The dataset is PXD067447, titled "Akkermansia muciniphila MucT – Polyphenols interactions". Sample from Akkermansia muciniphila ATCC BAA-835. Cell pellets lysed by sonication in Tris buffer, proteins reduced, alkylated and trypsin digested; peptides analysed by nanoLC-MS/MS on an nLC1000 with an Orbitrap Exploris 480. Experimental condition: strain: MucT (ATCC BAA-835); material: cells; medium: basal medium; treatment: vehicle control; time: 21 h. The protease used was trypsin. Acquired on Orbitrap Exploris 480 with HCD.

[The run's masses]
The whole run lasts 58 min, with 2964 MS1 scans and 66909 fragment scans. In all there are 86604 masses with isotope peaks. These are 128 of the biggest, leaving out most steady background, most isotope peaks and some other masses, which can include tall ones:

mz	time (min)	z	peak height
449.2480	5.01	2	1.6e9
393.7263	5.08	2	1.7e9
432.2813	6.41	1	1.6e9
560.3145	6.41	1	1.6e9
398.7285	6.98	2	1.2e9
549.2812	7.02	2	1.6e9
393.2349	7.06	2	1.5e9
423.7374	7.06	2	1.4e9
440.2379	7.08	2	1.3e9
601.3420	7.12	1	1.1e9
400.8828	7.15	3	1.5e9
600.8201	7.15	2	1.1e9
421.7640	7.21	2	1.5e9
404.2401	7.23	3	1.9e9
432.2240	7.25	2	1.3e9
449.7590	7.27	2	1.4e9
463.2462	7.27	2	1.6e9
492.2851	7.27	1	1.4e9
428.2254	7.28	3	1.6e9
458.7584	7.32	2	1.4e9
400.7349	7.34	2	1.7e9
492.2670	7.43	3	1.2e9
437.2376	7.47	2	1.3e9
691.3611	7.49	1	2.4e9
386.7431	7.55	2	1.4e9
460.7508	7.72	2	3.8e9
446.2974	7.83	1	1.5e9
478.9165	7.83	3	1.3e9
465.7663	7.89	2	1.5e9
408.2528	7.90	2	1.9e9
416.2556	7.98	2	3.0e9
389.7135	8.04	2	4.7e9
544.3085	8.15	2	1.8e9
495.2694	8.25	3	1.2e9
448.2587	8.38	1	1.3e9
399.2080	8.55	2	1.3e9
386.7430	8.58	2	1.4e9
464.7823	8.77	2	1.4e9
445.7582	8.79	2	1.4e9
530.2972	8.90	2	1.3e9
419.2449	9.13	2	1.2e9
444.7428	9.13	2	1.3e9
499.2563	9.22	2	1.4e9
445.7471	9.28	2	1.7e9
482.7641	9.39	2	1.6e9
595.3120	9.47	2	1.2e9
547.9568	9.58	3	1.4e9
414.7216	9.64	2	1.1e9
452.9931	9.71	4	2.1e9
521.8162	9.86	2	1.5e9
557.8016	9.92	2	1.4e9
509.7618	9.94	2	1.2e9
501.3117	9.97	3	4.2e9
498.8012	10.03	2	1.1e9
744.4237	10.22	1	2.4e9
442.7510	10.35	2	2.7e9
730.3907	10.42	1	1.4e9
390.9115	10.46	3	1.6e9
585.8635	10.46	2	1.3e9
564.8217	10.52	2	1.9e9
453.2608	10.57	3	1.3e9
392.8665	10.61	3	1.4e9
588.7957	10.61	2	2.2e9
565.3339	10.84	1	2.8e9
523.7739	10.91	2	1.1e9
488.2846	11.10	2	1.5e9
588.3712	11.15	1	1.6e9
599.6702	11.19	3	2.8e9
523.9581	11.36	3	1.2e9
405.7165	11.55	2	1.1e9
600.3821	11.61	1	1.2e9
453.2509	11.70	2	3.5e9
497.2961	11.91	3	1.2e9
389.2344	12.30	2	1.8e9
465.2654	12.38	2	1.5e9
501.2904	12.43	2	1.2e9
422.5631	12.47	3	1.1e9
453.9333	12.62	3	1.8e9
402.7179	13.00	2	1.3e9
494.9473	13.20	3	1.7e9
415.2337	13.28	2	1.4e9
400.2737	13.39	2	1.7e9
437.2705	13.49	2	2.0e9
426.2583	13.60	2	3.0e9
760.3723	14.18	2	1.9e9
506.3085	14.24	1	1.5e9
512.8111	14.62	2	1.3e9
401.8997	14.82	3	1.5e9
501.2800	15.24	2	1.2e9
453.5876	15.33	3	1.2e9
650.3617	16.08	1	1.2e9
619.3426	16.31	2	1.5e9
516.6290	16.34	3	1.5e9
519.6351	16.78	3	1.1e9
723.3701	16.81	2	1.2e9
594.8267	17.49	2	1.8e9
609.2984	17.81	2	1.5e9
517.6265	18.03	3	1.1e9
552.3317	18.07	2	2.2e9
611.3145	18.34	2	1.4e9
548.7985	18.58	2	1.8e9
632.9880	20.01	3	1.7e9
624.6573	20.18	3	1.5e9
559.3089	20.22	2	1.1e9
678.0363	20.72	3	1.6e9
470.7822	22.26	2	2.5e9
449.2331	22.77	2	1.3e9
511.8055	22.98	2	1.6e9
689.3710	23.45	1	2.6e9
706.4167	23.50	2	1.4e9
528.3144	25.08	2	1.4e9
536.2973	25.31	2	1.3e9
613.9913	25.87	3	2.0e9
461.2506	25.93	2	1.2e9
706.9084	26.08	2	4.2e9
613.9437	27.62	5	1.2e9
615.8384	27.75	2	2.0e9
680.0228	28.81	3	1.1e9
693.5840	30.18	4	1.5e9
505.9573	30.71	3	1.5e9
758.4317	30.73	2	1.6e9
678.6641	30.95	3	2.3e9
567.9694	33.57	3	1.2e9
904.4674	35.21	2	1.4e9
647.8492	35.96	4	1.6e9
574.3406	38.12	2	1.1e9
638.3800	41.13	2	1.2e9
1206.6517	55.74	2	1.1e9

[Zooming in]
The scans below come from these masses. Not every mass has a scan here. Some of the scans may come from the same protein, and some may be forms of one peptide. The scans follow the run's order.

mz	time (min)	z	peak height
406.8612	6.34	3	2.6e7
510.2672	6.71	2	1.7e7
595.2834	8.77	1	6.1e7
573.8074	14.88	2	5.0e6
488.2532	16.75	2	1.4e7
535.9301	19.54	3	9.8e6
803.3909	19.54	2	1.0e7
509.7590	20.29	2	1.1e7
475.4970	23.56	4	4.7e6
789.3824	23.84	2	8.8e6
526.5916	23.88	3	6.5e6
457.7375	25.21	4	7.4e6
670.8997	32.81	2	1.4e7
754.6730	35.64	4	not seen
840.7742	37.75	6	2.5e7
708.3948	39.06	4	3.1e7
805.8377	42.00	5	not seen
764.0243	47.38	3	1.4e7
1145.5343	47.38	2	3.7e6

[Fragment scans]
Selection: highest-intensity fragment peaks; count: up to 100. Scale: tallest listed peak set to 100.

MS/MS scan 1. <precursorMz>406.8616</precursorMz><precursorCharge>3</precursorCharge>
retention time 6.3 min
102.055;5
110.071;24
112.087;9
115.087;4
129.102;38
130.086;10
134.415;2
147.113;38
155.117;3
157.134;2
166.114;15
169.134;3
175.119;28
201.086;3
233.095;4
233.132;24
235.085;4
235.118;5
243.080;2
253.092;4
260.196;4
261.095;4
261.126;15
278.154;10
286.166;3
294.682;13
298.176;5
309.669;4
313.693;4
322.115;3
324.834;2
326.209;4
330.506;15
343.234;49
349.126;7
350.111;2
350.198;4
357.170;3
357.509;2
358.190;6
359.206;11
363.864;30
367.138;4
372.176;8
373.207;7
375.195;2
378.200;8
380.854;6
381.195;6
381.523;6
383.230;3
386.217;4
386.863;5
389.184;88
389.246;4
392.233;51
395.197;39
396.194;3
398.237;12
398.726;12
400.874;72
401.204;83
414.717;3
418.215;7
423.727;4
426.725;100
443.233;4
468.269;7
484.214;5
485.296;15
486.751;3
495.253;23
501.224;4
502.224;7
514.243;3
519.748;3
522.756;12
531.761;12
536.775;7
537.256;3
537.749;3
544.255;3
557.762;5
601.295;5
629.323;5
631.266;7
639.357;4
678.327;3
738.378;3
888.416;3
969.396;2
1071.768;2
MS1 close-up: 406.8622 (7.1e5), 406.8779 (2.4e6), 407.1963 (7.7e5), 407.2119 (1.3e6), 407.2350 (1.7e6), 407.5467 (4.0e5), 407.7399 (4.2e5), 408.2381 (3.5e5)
Interpretation: NDHPHSRAER, 0.90
Source protein: DNA topoisomerase (Amuc_0898, B2UQJ6)
Annotation: 426.725 y7++ | 175.119 y1 | 110.071 imm H | 495.253 y8++ | 330.506 y8+++ | 112.087 imm R-NH3 | 378.200 y6++ | 418.215 y7-NH3++ | 349.126 b3-H2O | 102.055 imm E | 367.138 b3 | 309.669 y5++ | 544.255 y9-NH3++ | 350.111 b3-NH3 | 375.195 y3

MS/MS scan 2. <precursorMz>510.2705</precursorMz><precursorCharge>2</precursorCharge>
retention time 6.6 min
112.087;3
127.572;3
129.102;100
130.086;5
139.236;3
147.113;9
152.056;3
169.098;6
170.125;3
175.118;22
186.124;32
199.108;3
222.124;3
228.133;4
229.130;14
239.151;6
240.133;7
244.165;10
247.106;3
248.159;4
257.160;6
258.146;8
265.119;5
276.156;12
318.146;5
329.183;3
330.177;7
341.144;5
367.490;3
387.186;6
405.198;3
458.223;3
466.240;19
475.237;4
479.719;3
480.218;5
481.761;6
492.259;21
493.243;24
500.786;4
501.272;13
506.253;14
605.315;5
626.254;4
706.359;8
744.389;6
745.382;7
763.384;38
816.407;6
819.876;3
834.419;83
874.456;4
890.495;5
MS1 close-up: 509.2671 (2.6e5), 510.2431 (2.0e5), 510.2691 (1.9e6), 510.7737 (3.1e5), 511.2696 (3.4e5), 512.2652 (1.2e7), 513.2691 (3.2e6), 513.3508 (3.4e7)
Interpretation: GKAGTVTEEK, 0.99
Source protein: DNA topoisomerase (Amuc_0898, B2UQJ6)
Annotation: 129.102 y1-H2O | 834.419 y8 | 763.384 y7 | 186.124 b2 | 501.272 prec-H2O++ | 276.156 y2 | 147.113 y1 | 706.359 y6 | 258.146 y2-H2O | 240.133 b3-NH3 | 169.098 b2-NH3 | 387.186 y3-H2O | 816.407 y8-H2O | 744.389 b8 | 257.160 b3 | 481.761 y9++ | 239.151 b3-H2O | 605.315 y5 | 130.086 y1-NH3 | 329.183 int(AGTV) | 405.198 y3

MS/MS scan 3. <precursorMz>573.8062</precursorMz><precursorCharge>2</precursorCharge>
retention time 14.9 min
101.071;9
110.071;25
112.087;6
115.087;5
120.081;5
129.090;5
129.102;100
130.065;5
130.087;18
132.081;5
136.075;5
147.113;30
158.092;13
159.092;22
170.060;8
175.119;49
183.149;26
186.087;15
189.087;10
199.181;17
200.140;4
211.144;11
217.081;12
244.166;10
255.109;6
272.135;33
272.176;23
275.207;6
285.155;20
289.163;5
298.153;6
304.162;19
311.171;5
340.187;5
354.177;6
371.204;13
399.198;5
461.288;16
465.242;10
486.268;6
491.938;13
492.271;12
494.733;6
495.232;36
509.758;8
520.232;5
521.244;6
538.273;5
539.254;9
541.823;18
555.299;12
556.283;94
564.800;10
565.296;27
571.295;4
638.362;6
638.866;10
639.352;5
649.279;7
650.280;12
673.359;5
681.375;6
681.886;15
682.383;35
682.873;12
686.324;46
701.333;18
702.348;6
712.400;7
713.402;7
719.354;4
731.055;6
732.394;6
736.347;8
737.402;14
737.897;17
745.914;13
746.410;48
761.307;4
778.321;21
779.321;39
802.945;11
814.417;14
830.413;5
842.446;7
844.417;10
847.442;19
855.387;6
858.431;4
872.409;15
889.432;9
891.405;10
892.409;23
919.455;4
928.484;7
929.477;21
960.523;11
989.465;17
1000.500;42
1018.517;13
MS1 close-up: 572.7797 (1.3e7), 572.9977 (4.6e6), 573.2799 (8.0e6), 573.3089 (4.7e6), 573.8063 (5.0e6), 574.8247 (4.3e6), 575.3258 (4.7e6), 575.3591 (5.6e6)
Interpretation: WIDRDWKK, 0.98
Source protein: DNA topoisomerase (Amuc_0898, B2UQJ6)
Annotation: 129.102 y1-H2O | 686.324 b5 | 1000.500 b7 | 147.113 y1 | 565.296 prec-NH3++ | 272.176 a2 | 159.092 imm W | 847.442 y6 | 130.087 y1-NH3 | 461.288 y3 | 872.409 b6 | 960.523 y7 | 564.800 prec-H2O++ | 112.087 imm R-NH3 | 275.207 y2 | 830.413 y6-NH3 | 571.295 b4
Probably co-isolated: GVPLEETDER (2+), giving 175.119 y1 | 304.162 y2 | 520.232 y4 | 649.279 y5 | 778.321 y6 | 891.405 y7

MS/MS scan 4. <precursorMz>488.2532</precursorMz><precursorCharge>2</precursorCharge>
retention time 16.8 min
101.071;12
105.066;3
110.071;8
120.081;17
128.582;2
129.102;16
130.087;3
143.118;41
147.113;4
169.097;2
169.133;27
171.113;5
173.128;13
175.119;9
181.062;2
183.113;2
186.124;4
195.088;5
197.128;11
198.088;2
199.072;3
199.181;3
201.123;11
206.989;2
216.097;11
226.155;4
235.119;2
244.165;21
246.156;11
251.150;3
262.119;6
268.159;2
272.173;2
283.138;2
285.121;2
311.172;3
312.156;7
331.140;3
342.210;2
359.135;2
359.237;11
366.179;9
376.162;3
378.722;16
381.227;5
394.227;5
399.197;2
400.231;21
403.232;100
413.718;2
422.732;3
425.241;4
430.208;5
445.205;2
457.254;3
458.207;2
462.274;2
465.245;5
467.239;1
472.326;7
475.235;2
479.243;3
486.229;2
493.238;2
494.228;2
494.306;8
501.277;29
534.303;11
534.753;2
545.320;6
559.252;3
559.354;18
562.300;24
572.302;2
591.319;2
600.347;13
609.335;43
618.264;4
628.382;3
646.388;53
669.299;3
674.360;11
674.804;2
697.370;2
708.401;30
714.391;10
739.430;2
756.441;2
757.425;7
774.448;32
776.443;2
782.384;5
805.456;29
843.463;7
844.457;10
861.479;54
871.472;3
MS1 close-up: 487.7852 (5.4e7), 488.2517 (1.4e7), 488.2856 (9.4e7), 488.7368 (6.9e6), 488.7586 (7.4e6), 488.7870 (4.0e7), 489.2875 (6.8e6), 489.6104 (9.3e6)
Interpretation: GGFNVTPAGR, 0.90
Source protein: DNA topoisomerase (Amuc_0898, B2UQJ6)
Annotation: 501.277 y5 | 400.231 y4 | 120.081 imm F | 600.347 y6 | 714.391 y7 | 175.119 y1 | 262.119 b3 | 559.252 b6-NH3 | 376.162 b4 | 359.135 b4-NH3 | 458.207 b5-NH3 | 475.235 b5 | 697.370 y7-NH3
Probably co-isolated: GIPVDIHPK (2+), giving 147.113 y1 | 171.113 b2 | 244.165 y2 | 381.227 y3 | 494.306 y4 | 609.335 y5 | 708.401 y6 | 805.456 y7

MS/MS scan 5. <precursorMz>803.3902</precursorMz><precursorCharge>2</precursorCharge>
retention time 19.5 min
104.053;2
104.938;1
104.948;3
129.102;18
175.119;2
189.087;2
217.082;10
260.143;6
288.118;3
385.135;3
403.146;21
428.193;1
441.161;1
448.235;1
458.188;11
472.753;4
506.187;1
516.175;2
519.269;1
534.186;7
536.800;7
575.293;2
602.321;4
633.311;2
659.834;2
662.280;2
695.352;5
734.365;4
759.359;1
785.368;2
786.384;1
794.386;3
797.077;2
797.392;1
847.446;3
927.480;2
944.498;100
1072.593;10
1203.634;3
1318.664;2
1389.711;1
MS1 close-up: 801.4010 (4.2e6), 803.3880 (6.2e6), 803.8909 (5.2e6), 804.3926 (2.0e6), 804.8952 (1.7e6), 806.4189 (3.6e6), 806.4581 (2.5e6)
Interpretation: SEADMKPLTNAAVCR, 0.99
Source protein: DNA topoisomerase (Amuc_0898, B2UQJ6)
Annotation: 944.498 y9 | 403.146 b4 | 1072.593 y10 | 217.082 b2 | 536.800 y10++ | 534.186 b5 | 260.143 int(MK) | 695.352 y13++ | 602.321 y11++ | 734.365 y7 | 472.753 y9++ | 847.446 y8 | 288.118 b3 | 1203.634 y11 | 794.386 prec-H2O++ | 385.135 b4-H2O | 516.175 b5-H2O | 175.119 y1 | 633.311 y6 | 189.087 a2 | 1318.664 y12 | 659.834 y12++ | 104.053 imm M | 662.280 b6 | 927.480 y9-NH3 | 519.269 y5 | 448.235 y4

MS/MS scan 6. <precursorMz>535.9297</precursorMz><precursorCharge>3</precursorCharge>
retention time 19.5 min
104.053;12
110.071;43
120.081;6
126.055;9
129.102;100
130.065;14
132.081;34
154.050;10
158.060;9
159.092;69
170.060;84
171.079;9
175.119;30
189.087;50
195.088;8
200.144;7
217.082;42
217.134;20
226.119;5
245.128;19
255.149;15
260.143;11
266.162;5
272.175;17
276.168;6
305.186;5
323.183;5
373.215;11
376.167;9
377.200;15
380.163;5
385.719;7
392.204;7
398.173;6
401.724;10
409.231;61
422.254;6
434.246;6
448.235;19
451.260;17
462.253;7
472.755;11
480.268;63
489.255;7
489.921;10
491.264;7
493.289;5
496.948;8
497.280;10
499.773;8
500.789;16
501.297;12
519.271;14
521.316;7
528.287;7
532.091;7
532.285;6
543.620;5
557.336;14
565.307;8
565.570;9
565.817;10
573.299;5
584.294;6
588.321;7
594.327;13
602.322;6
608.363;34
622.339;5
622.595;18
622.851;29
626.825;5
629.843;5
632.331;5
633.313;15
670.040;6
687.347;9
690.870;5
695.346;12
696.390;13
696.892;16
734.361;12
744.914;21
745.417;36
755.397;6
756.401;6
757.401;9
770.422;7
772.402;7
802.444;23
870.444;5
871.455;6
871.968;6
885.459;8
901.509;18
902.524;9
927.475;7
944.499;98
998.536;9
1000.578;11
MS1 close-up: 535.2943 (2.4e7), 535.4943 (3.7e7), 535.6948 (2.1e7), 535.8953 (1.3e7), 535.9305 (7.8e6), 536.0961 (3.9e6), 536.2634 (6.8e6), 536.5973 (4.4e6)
Same neutral mass as scan 5, at another charge and at about the same time. The peaks in common include that scan's y4, y5, y6, y7, y9, y9++, y11++ and y13++.
Interpretation: SEADMKPLTNAAVCR, 0.99
Source protein: DNA topoisomerase (Amuc_0898, B2UQJ6)
Annotation: 944.499 y9 | 189.087 a2 | 217.082 b2 | 175.119 y1 | 448.235 y4 | 377.200 y3 | 633.313 y6 | 519.271 y5 | 104.053 imm M | 695.346 y13++ | 734.361 y7 | 260.143 y5++ | 472.755 y9++ | 927.475 y9-NH3 | 528.287 y10-NH3++ | 602.322 y11++
Probably co-isolated: WLDQRDKNKPFMLVVGHKAPHR (5+), giving 409.231 y3 | 480.268 y4 | 608.363 y5 | 745.417 y6 | 802.444 y7 | 901.509 y8 | 1000.578 y9

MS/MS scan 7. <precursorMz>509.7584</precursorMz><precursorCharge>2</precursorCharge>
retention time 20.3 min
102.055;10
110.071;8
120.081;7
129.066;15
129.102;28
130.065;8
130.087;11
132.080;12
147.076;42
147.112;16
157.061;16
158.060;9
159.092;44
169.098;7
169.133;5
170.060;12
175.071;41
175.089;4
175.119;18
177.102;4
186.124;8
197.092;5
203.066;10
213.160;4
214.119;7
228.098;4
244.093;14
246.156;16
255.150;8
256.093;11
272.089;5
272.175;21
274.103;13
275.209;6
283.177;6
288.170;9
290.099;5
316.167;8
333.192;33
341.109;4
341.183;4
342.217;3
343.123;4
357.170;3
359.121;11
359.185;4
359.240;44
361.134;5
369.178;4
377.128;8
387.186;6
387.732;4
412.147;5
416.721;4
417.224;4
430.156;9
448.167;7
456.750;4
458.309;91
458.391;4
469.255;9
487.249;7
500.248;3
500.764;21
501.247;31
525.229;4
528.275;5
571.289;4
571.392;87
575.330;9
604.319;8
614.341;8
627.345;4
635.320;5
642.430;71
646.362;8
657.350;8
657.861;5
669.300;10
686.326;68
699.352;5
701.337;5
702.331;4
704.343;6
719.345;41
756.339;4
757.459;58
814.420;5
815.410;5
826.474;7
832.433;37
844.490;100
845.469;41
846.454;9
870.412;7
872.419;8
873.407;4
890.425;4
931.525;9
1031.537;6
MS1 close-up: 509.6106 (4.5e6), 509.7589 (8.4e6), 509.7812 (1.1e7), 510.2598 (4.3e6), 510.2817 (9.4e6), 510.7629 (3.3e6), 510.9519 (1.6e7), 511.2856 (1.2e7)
Compared with scan 3, this peptide measures about 128.10 Da lighter. Shared peaks include that scan's b5 and y1. Shifted by that mass: that scan's y3 to 333.192 (y2 here), y6 to 719.345 (y5 here), y7 to 832.433 (y6 here).
Interpretation: WIDRDWK, 0.99
Source protein: DNA topoisomerase (Amuc_0898, B2UQJ6)
Annotation: 686.326 b5 | 159.092 imm W | 719.345 y5 | 832.433 y6 | 333.192 y2 | 501.247 prec-NH3++ | 129.102 y1-H2O | 272.175 a2 | 147.112 y1 | 130.087 y1-NH3 | 669.300 b5-NH3 | 604.319 y4 | 316.167 y2-NH3 | 814.420 y6-H2O | 701.337 y5-H2O | 815.410 y6-NH3 | 416.721 y6++ | 500.248 int(IDRD)
Probably co-isolated: SSSDALVLAR (2+), giving 175.071 b2 | 175.119 y1 | 246.156 y2 | 359.240 y3 | 377.128 b4 | 448.167 b5 | 458.309 y4 | 571.392 y5 | 642.430 y6 | 757.459 y7 | 844.490 y8 | 931.525 y9

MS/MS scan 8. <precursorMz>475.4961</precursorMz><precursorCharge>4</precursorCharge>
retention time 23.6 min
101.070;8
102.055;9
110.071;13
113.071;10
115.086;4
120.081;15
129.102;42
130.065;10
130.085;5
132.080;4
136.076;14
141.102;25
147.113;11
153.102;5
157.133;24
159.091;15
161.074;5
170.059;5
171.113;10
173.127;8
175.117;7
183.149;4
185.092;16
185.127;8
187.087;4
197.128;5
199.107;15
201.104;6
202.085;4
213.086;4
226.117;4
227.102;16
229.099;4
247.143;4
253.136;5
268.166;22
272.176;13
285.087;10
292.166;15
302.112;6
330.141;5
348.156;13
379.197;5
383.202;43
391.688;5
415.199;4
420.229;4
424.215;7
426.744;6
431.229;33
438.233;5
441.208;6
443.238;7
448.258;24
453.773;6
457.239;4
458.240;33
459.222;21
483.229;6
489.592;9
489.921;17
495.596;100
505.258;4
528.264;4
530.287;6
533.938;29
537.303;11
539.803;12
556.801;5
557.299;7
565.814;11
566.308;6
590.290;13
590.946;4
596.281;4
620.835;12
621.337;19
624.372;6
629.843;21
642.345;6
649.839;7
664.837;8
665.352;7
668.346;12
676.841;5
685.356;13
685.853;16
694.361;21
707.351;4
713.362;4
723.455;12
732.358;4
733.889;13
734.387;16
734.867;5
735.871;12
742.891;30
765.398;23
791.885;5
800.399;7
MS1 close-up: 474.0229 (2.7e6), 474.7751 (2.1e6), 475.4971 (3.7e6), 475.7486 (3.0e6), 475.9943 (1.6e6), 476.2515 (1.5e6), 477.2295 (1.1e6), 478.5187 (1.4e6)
Interpretation: IWDPEQAAVIRDRC(pam)R, 0.70
Source protein: DNA topoisomerase (Amuc_0898, B2UQJ6), if the peptide is right
Annotation: 495.596 y12+++ | 742.891 y12++ | 533.938 y13+++ | 694.361 y11++ | 629.843 y10++ | 621.337 y10-NH3++ | 685.853 y11-NH3++ | 734.387 y12-NH3++ | 159.091 imm W | 685.356 y11-H2O++ | 733.889 y12-H2O++ | 272.176 a2 | 620.835 y10-H2O++ | 565.814 y9++ | 102.055 imm E | 101.070 imm Q | 557.299 y9-NH3++ | 175.117 y1 | 800.399 y13++ | 530.287 y8++ | 556.801 y9-H2O++ | 253.136 y3++ | 791.885 y13-NH3++ | 505.258 y3 | 415.199 b3 | 420.229 y10+++

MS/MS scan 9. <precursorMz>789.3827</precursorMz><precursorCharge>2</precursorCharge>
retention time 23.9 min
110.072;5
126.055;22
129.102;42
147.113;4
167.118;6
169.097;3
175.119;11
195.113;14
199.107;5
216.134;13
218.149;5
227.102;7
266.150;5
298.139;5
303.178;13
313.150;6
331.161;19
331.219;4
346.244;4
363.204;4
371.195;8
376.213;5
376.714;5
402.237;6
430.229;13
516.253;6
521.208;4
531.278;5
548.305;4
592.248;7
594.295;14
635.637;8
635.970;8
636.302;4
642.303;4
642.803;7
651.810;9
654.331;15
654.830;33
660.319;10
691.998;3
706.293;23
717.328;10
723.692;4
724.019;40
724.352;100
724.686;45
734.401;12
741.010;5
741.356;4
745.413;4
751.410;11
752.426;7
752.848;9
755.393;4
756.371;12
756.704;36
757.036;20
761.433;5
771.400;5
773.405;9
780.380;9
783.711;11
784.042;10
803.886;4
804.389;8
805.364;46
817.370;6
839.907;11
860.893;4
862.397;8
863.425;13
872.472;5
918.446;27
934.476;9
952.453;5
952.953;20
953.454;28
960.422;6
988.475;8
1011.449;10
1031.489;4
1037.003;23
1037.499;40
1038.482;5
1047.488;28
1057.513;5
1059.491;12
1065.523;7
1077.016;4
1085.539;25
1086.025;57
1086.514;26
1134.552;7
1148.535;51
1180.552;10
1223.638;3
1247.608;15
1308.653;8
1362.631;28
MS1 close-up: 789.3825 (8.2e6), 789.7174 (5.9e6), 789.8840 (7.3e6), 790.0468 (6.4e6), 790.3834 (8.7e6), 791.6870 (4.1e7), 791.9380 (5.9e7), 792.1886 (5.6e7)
Interpretation: SKDVTEIVNACDAGR, 0.99
Source protein: DNA topoisomerase (Amuc_0898, B2UQJ6)
Annotation: 1148.535 y11 | 805.364 y8 | 1047.488 y10 | 1362.631 y13 | 918.446 y9 | 706.293 y7 | 331.161 b3 | 1247.608 y12 | 216.134 b2 | 303.178 y3 | 430.229 b4 | 756.371 b7-NH3 | 175.119 y1 | 660.319 b6 | 780.380 prec-H2O++ | 773.405 b7 | 592.248 y6 | 402.237 a4 | 313.150 b3-H2O | 531.278 b5 | 199.107 b2-NH3 | 872.472 b8 | 745.413 a7 | 521.208 y5 | 642.303 b6-H2O | 755.393 b7-H2O

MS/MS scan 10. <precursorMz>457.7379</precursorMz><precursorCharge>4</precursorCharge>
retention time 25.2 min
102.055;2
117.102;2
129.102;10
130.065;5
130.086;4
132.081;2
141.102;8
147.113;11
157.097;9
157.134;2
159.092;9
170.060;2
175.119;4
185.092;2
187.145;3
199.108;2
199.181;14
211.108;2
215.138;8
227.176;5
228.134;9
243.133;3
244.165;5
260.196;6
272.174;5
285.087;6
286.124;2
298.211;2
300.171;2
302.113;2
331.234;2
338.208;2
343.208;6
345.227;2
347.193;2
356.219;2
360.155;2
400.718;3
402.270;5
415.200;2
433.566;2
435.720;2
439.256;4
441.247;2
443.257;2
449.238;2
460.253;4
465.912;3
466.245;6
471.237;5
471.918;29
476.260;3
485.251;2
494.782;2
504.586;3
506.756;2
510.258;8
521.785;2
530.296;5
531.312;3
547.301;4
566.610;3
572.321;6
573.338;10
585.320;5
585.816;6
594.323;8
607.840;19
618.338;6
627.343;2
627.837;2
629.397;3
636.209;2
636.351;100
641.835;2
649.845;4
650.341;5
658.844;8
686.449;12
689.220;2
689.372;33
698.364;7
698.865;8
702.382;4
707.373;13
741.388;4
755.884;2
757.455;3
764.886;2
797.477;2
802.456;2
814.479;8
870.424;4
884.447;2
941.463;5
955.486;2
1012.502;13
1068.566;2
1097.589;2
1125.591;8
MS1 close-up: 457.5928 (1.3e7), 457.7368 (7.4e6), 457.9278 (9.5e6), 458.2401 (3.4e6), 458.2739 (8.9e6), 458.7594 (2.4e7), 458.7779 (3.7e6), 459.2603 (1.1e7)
Interpretation: IWDPEQAAVIRDRCR, 0.99
Source protein: DNA topoisomerase (Amuc_0898, B2UQJ6)
Annotation: 471.918 y12+++ | 707.373 y12++ | 159.092 imm W | 594.323 y10++ | 658.844 y11++ | 698.865 y12-NH3++ | 510.258 y13+++ | 698.364 y12-H2O++ | 585.816 y10-NH3++ | 650.341 y11-H2O++ 13C | 585.320 y10-H2O++ | 272.174 a2 | 530.296 y9++ | 649.845 y11-H2O++ | 175.119 y1 | 400.718 y6-H2O++ | 494.782 y8++ | 755.884 y13-H2O++ | 764.886 y13++ | 300.171 b2 | 102.055 imm E | 521.785 y9-NH3++ | 415.200 b3
Probably co-isolated: VGALRDEVEAAIK (3+), giving 147.113 y1 | 157.097 b2 | 228.134 b3 | 260.196 y2 | 331.234 y3 | 402.270 y4 | 531.312 y5 | 741.388 b7

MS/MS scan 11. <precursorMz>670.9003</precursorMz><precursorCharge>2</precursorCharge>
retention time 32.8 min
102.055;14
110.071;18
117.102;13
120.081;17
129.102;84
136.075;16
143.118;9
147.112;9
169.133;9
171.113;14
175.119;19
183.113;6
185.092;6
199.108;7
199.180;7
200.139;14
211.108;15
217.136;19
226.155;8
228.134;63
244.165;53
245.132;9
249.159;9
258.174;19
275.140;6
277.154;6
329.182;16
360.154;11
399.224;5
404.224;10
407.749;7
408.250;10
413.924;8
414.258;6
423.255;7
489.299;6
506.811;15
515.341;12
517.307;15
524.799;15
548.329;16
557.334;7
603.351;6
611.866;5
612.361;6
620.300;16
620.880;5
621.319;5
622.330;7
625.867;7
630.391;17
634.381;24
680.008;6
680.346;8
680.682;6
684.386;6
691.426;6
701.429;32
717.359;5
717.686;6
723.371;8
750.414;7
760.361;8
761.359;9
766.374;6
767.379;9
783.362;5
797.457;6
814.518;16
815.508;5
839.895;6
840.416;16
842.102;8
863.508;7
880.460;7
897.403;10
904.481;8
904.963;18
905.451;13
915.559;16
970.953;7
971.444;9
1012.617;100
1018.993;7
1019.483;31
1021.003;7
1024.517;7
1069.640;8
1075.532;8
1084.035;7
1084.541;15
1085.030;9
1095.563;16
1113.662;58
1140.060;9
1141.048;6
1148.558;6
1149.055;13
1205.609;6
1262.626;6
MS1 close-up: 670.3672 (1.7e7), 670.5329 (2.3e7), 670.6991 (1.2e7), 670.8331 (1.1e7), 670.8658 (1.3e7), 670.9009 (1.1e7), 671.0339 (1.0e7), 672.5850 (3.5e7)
Interpretation: VQTPTLAILTQR, 0.99
Source protein: DNA topoisomerase (Amuc_0898, B2UQJ6)
Annotation: 1012.617 y9 | 228.134 b2 | 1113.662 y10 | 701.429 y6 | 175.119 y1 | 630.391 y5 | 814.518 y7 | 915.559 y8 | 548.329 y10-H2O++ | 329.182 b3 | 211.108 b2-NH3 | 506.811 y9++ | 517.307 y4 | 200.139 a2 | 404.224 y3 | 557.334 y10++ | 612.361 y11-H2O++

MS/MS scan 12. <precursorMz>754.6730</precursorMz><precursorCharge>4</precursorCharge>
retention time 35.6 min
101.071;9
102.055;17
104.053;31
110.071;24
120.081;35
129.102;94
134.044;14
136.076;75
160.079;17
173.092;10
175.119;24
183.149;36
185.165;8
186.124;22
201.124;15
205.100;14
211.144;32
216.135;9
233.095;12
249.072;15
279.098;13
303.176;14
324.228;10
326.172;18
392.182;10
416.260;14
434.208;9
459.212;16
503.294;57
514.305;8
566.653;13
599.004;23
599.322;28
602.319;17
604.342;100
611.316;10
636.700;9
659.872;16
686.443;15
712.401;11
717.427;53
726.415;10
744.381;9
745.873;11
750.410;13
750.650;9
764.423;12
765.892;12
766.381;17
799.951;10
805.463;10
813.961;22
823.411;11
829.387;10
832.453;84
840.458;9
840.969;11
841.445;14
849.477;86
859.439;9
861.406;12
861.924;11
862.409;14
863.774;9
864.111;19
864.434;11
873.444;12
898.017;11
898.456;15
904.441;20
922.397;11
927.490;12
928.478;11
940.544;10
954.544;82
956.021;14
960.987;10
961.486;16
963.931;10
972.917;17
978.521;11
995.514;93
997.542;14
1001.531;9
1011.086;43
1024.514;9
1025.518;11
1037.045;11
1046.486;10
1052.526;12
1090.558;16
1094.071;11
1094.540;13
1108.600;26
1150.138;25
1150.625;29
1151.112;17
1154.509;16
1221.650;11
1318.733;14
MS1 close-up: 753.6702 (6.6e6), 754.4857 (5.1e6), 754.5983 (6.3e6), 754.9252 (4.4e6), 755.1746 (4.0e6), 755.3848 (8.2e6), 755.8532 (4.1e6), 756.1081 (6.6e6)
Interpretation: GKAGTVTEEKKPVTTVAPLLYDLTSLQR, 0.99
Source protein: DNA topoisomerase (Amuc_0898, B2UQJ6)
Annotation: 604.342 y5 | 995.514 y8 | 849.477 b17++ | 832.453 y7 | 954.544 b19++ | 136.076 imm Y | 503.294 y4 | 717.427 y6 | 1011.086 b20++ | 183.149 int(PL-CO) | 120.081 b3-H2O++ | 211.144 int(PL) | 1108.600 y9 | 1150.138 b22++ | 175.119 y1 | 599.004 b18+++ | 186.124 b2 | 813.961 b16++ | 602.319 int(PLLYD) | 102.055 imm E | 459.212 int(VTEE) | 659.872 y11++ | 201.124 int(TV) | 416.260 y3 | 303.176 y2 | 1318.733 y11 | 279.098 int(YD) | 566.653 b17+++ | 750.410 prec-NH3++++ | 764.423 b15++ | 840.969 b17-NH3++ | 392.182 int(LYD) | 324.228 int(PLL) | 744.381 b8 | 101.071 imm Q | 1001.531 b10 | 636.700 b19+++

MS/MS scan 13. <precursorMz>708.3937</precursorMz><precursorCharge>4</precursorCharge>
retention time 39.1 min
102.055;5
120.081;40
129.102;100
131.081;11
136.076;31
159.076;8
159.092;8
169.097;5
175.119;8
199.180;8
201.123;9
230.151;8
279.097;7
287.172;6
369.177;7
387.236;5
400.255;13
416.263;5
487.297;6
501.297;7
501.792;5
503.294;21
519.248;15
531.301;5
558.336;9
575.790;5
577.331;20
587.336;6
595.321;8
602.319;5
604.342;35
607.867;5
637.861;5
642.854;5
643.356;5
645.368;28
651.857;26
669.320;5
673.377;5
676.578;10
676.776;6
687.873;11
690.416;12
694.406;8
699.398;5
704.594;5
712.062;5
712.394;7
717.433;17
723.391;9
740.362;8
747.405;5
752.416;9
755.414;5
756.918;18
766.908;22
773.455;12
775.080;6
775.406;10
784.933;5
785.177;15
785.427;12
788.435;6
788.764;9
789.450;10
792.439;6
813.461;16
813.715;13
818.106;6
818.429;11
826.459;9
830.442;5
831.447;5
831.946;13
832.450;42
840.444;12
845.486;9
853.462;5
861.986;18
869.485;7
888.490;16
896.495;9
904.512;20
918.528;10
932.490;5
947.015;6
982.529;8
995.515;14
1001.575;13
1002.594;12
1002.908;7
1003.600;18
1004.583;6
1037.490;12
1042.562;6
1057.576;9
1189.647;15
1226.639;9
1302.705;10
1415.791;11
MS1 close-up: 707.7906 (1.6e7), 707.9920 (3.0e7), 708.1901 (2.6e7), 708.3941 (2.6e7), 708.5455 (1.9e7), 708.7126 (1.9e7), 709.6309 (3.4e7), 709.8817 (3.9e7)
Against scan 12, this peptide measures about 185.12 Da lighter. Recurring here: that scan's y1, y3, y4, y5, y6, y7 and y8. Shifted by that mass, divided by the ion's charge: scan 12's b17++ to 756.918 (b15++ here), b19++ to 861.986 (b17++ here), b20++ to 918.528 (b18++ here), b22++ to 1057.576 (b20++ here).
Interpretation: AGTVTEEKKPVTTVAPLLYDLTSLQR, 0.90
Source protein: DNA topoisomerase (Amuc_0898, B2UQJ6)
Annotation: 832.450 y7 | 604.342 y5 | 136.076 imm Y | 503.294 y4 | 756.918 b15++ | 861.986 b17++ | 717.433 y6 | 995.515 y8 | 1415.791 prec++ | 918.528 b18++ | 1057.576 b20++ | 175.119 y1 | 712.394 b14-H2O++ | 416.263 y3 | 602.319 int(PLLYD) | 102.055 imm E

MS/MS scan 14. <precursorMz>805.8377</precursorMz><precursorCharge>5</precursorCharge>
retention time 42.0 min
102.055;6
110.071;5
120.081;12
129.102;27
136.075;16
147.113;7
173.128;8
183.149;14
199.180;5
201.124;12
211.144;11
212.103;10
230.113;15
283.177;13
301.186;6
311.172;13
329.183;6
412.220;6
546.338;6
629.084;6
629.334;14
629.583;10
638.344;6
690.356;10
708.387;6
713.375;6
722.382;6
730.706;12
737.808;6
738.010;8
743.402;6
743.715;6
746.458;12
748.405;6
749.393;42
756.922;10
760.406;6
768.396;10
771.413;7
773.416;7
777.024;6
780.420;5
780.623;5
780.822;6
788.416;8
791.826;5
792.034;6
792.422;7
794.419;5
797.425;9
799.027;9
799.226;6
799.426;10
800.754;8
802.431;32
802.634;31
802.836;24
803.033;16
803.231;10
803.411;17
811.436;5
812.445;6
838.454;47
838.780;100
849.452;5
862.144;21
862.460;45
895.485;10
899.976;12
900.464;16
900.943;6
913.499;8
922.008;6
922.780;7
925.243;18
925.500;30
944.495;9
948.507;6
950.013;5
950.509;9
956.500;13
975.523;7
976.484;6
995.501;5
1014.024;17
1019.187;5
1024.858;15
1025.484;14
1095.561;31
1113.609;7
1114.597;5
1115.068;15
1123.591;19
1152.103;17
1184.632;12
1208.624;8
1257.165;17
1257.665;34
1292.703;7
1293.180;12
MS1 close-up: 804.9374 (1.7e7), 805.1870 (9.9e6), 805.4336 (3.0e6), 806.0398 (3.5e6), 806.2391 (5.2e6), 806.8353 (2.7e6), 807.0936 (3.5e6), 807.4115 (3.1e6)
Interpretation: AGTVTEEKKPVTTVAPLLYDLTSLQREAANRYGFSAK, 0.90
Source protein: DNA topoisomerase (Amuc_0898, B2UQJ6)
Annotation: 838.454 y22+++ | 749.393 y13++ | 1257.665 y22++ 13C | 802.431 prec-NH3^5 | 1095.561 y19++ | 802.634 prec-NH3^5 13C | 129.102 y1-H2O | 802.836 prec-NH3^5 13C2 | 1123.591 b11-NH3 | 1257.165 y22++ | 1152.103 y20++ | 1014.024 y18++ | 136.075 imm Y | 803.033 prec-NH3^5 13C3 | 230.113 b3 | 311.172 b4-H2O | 956.500 y17++ | 120.081 imm F | 899.976 y16++ | 201.124 y2-NH3 | 730.706 y19+++ | 212.103 b3-H2O | 756.922 b15++ | 768.396 y20+++ | 797.425 y14-NH3++ | 944.495 b9 | 1208.624 y21++ | 147.113 y1 | 1292.703 y23++ | 329.183 b4 | 748.405 b15-NH3++ | 102.055 imm E | 412.220 b5-H2O | 301.186 a4 | 995.501 y9-H2O | 849.452 y15++

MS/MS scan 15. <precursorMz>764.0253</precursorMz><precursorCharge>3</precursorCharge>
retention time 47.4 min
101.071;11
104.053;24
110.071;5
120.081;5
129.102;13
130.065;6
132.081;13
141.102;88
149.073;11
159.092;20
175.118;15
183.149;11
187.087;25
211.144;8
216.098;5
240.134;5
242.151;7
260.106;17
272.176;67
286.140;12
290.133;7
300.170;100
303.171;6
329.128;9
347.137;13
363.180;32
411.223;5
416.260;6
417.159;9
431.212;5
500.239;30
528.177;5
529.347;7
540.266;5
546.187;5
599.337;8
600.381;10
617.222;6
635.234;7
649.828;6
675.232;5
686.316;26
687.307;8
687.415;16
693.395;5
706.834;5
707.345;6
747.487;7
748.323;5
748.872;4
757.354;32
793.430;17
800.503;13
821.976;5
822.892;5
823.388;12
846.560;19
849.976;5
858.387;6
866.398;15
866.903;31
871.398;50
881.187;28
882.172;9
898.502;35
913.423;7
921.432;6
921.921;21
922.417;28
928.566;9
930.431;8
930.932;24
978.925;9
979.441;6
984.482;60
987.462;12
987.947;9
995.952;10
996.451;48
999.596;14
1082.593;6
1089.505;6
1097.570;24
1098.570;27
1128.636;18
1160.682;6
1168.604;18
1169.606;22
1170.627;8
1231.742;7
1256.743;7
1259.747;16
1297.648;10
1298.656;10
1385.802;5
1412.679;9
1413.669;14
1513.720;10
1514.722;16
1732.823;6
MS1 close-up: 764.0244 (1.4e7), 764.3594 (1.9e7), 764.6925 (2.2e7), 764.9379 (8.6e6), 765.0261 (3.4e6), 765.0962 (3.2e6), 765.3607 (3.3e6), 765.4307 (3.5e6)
Interpretation: LWMQSMTDEAILNAWHGMR, 0.99
Source protein: DNA topoisomerase (Amuc_0898, B2UQJ6)
Annotation: 300.170 b2 | 272.176 a2 | 984.482 y8 | 871.398 y7 | 757.354 y6 | 363.180 y3 | 866.903 y15++ 13C | 500.239 y4 | 922.417 y16-NH3++ 13C | 1098.570 y9 13C | 686.316 y5 | 104.053 imm M | 1097.570 y9 | 1169.606 y10 13C | 921.921 y16-NH3++ | 159.092 imm W | 1168.604 y10 | 1514.722 y13 13C | 866.398 y15++ | 175.118 y1 | 347.137 int(MQS) | 101.071 imm Q | 1513.720 y13 | 995.952 y17++ | 1298.656 y11 13C | 1297.648 y11 | 1412.679 y12 | 329.128 int(MQS-H2O) | 417.159 int(TDEA) | 930.431 y16++ | 921.432 y16-H2O++ | 431.212 b3 | 822.892 y14++ | 706.834 y12++ | 110.071 imm H
Probably co-isolated: GDIQPGIRLPLVPLAEEKEAQLSALLQR (4+), giving 286.140 b3 | 416.260 y3 | 529.347 y4 | 600.381 y5 | 687.415 y6 | 800.503 y7 | 999.596 y9 | 1128.636 y10 | 1160.682 b11 | 1259.747 b12

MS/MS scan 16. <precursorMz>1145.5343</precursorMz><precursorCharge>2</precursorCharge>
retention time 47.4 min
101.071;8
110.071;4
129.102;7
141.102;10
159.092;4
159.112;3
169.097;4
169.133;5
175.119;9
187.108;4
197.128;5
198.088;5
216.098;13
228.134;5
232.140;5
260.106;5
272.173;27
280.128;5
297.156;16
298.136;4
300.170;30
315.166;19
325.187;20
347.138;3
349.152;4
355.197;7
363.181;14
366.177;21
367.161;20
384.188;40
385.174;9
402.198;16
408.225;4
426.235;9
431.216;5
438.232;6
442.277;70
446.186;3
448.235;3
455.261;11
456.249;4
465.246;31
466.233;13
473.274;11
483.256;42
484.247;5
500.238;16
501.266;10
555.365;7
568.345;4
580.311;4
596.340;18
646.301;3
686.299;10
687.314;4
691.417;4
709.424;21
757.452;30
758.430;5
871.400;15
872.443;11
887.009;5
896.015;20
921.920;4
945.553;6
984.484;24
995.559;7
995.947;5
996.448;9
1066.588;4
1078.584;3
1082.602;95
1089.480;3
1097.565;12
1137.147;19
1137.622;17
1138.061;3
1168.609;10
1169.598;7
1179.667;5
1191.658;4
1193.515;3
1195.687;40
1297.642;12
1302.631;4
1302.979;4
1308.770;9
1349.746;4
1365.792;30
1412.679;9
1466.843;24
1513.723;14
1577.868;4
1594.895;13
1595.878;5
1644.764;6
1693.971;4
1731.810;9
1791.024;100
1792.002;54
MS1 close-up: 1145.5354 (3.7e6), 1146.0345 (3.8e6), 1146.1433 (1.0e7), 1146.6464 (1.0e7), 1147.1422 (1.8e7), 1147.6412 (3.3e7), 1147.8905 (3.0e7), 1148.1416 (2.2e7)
Same neutral mass as scan 15, at another charge and at about the same time. The peaks in common include that scan's y7, y8, y9, y10, y11, y12, y13 and y17++.
Interpretation: LWMQSMTDEAILNAWHGMR, 0.99
Source protein: DNA topoisomerase (Amuc_0898, B2UQJ6)
Annotation: 300.170 b2 | 272.173 a2 | 984.484 y8 | 500.238 y4 | 871.400 y7 | 1513.723 y13 | 363.181 y3 | 1297.642 y11 | 1097.565 y9 | 1168.609 y10 | 996.448 y17++ 13C | 175.119 y1 | 1731.810 y15 | 1412.679 y12 | 101.071 imm Q | 1644.764 y14 | 995.947 y17++ | 431.216 b3 | 110.071 imm H | 921.920 y16-NH3++ | 159.092 imm W | 646.301 b5 | 1193.515 b10
Probably co-isolated: QSVSVPVQTGILPIDAMIPIGR (2+), giving 216.098 b2 | 232.140 y2 | 315.166 b3 | 402.198 b4 | 442.277 y4 | 501.266 b5 | 555.365 y5 | 1082.602 y10 | 1195.687 y11 | 1308.770 y12 | 1365.792 y13 | 1466.843 y14 | 1594.895 y15 | 1693.971 y16 | 1791.024 y17

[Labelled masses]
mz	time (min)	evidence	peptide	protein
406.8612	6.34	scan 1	NDHPHSRAER	DNA topoisomerase (B2UQJ6)
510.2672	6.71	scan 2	GKAGTVTEEK	DNA topoisomerase (B2UQJ6)
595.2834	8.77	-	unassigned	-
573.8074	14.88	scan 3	WIDRDWKK	DNA topoisomerase (B2UQJ6)
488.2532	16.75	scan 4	GGFNVTPAGR	DNA topoisomerase (B2UQJ6)
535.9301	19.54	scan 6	SEADMKPLTNAAVCR	DNA topoisomerase (B2UQJ6)
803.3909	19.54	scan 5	SEADMKPLTNAAVCR	DNA topoisomerase (B2UQJ6)
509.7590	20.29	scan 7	WIDRDWK	DNA topoisomerase (B2UQJ6)
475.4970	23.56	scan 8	IWDPEQAAVIRDRC(pam)R (uncertain)	DNA topoisomerase (B2UQJ6), if the peptide is right
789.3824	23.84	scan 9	SKDVTEIVNACDAGR	DNA topoisomerase (B2UQJ6)
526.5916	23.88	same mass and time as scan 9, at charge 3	SKDVTEIVNACDAGR	DNA topoisomerase (B2UQJ6)
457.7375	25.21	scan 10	IWDPEQAAVIRDRCR	DNA topoisomerase (B2UQJ6)
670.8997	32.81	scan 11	VQTPTLAILTQR	DNA topoisomerase (B2UQJ6)
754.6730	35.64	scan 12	GKAGTVTEEKKPVTTVAPLLYDLTSLQR	DNA topoisomerase (B2UQJ6)
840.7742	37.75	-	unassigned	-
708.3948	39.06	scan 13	AGTVTEEKKPVTTVAPLLYDLTSLQR	DNA topoisomerase (B2UQJ6)
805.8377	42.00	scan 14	AGTVTEEKKPVTTVAPLLYDLTSLQREAANRYGFSAK	DNA topoisomerase (B2UQJ6)
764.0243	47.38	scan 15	LWMQSMTDEAILNAWHGMR	DNA topoisomerase (B2UQJ6)
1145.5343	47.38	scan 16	LWMQSMTDEAILNAWHGMR	DNA topoisomerase (B2UQJ6)

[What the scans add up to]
- Scans 1, 2, 3, 4, 5, 6, 7, 9, 10, 11, 12, 13, 14, 15 and 16: 13 peptides of DNA topoisomerase (Amuc_0898, B2UQJ6). These scans cover residues 100-114, 136-169, 191-212 and 242-313 of its 869 residues. Scan 8 may belong here too.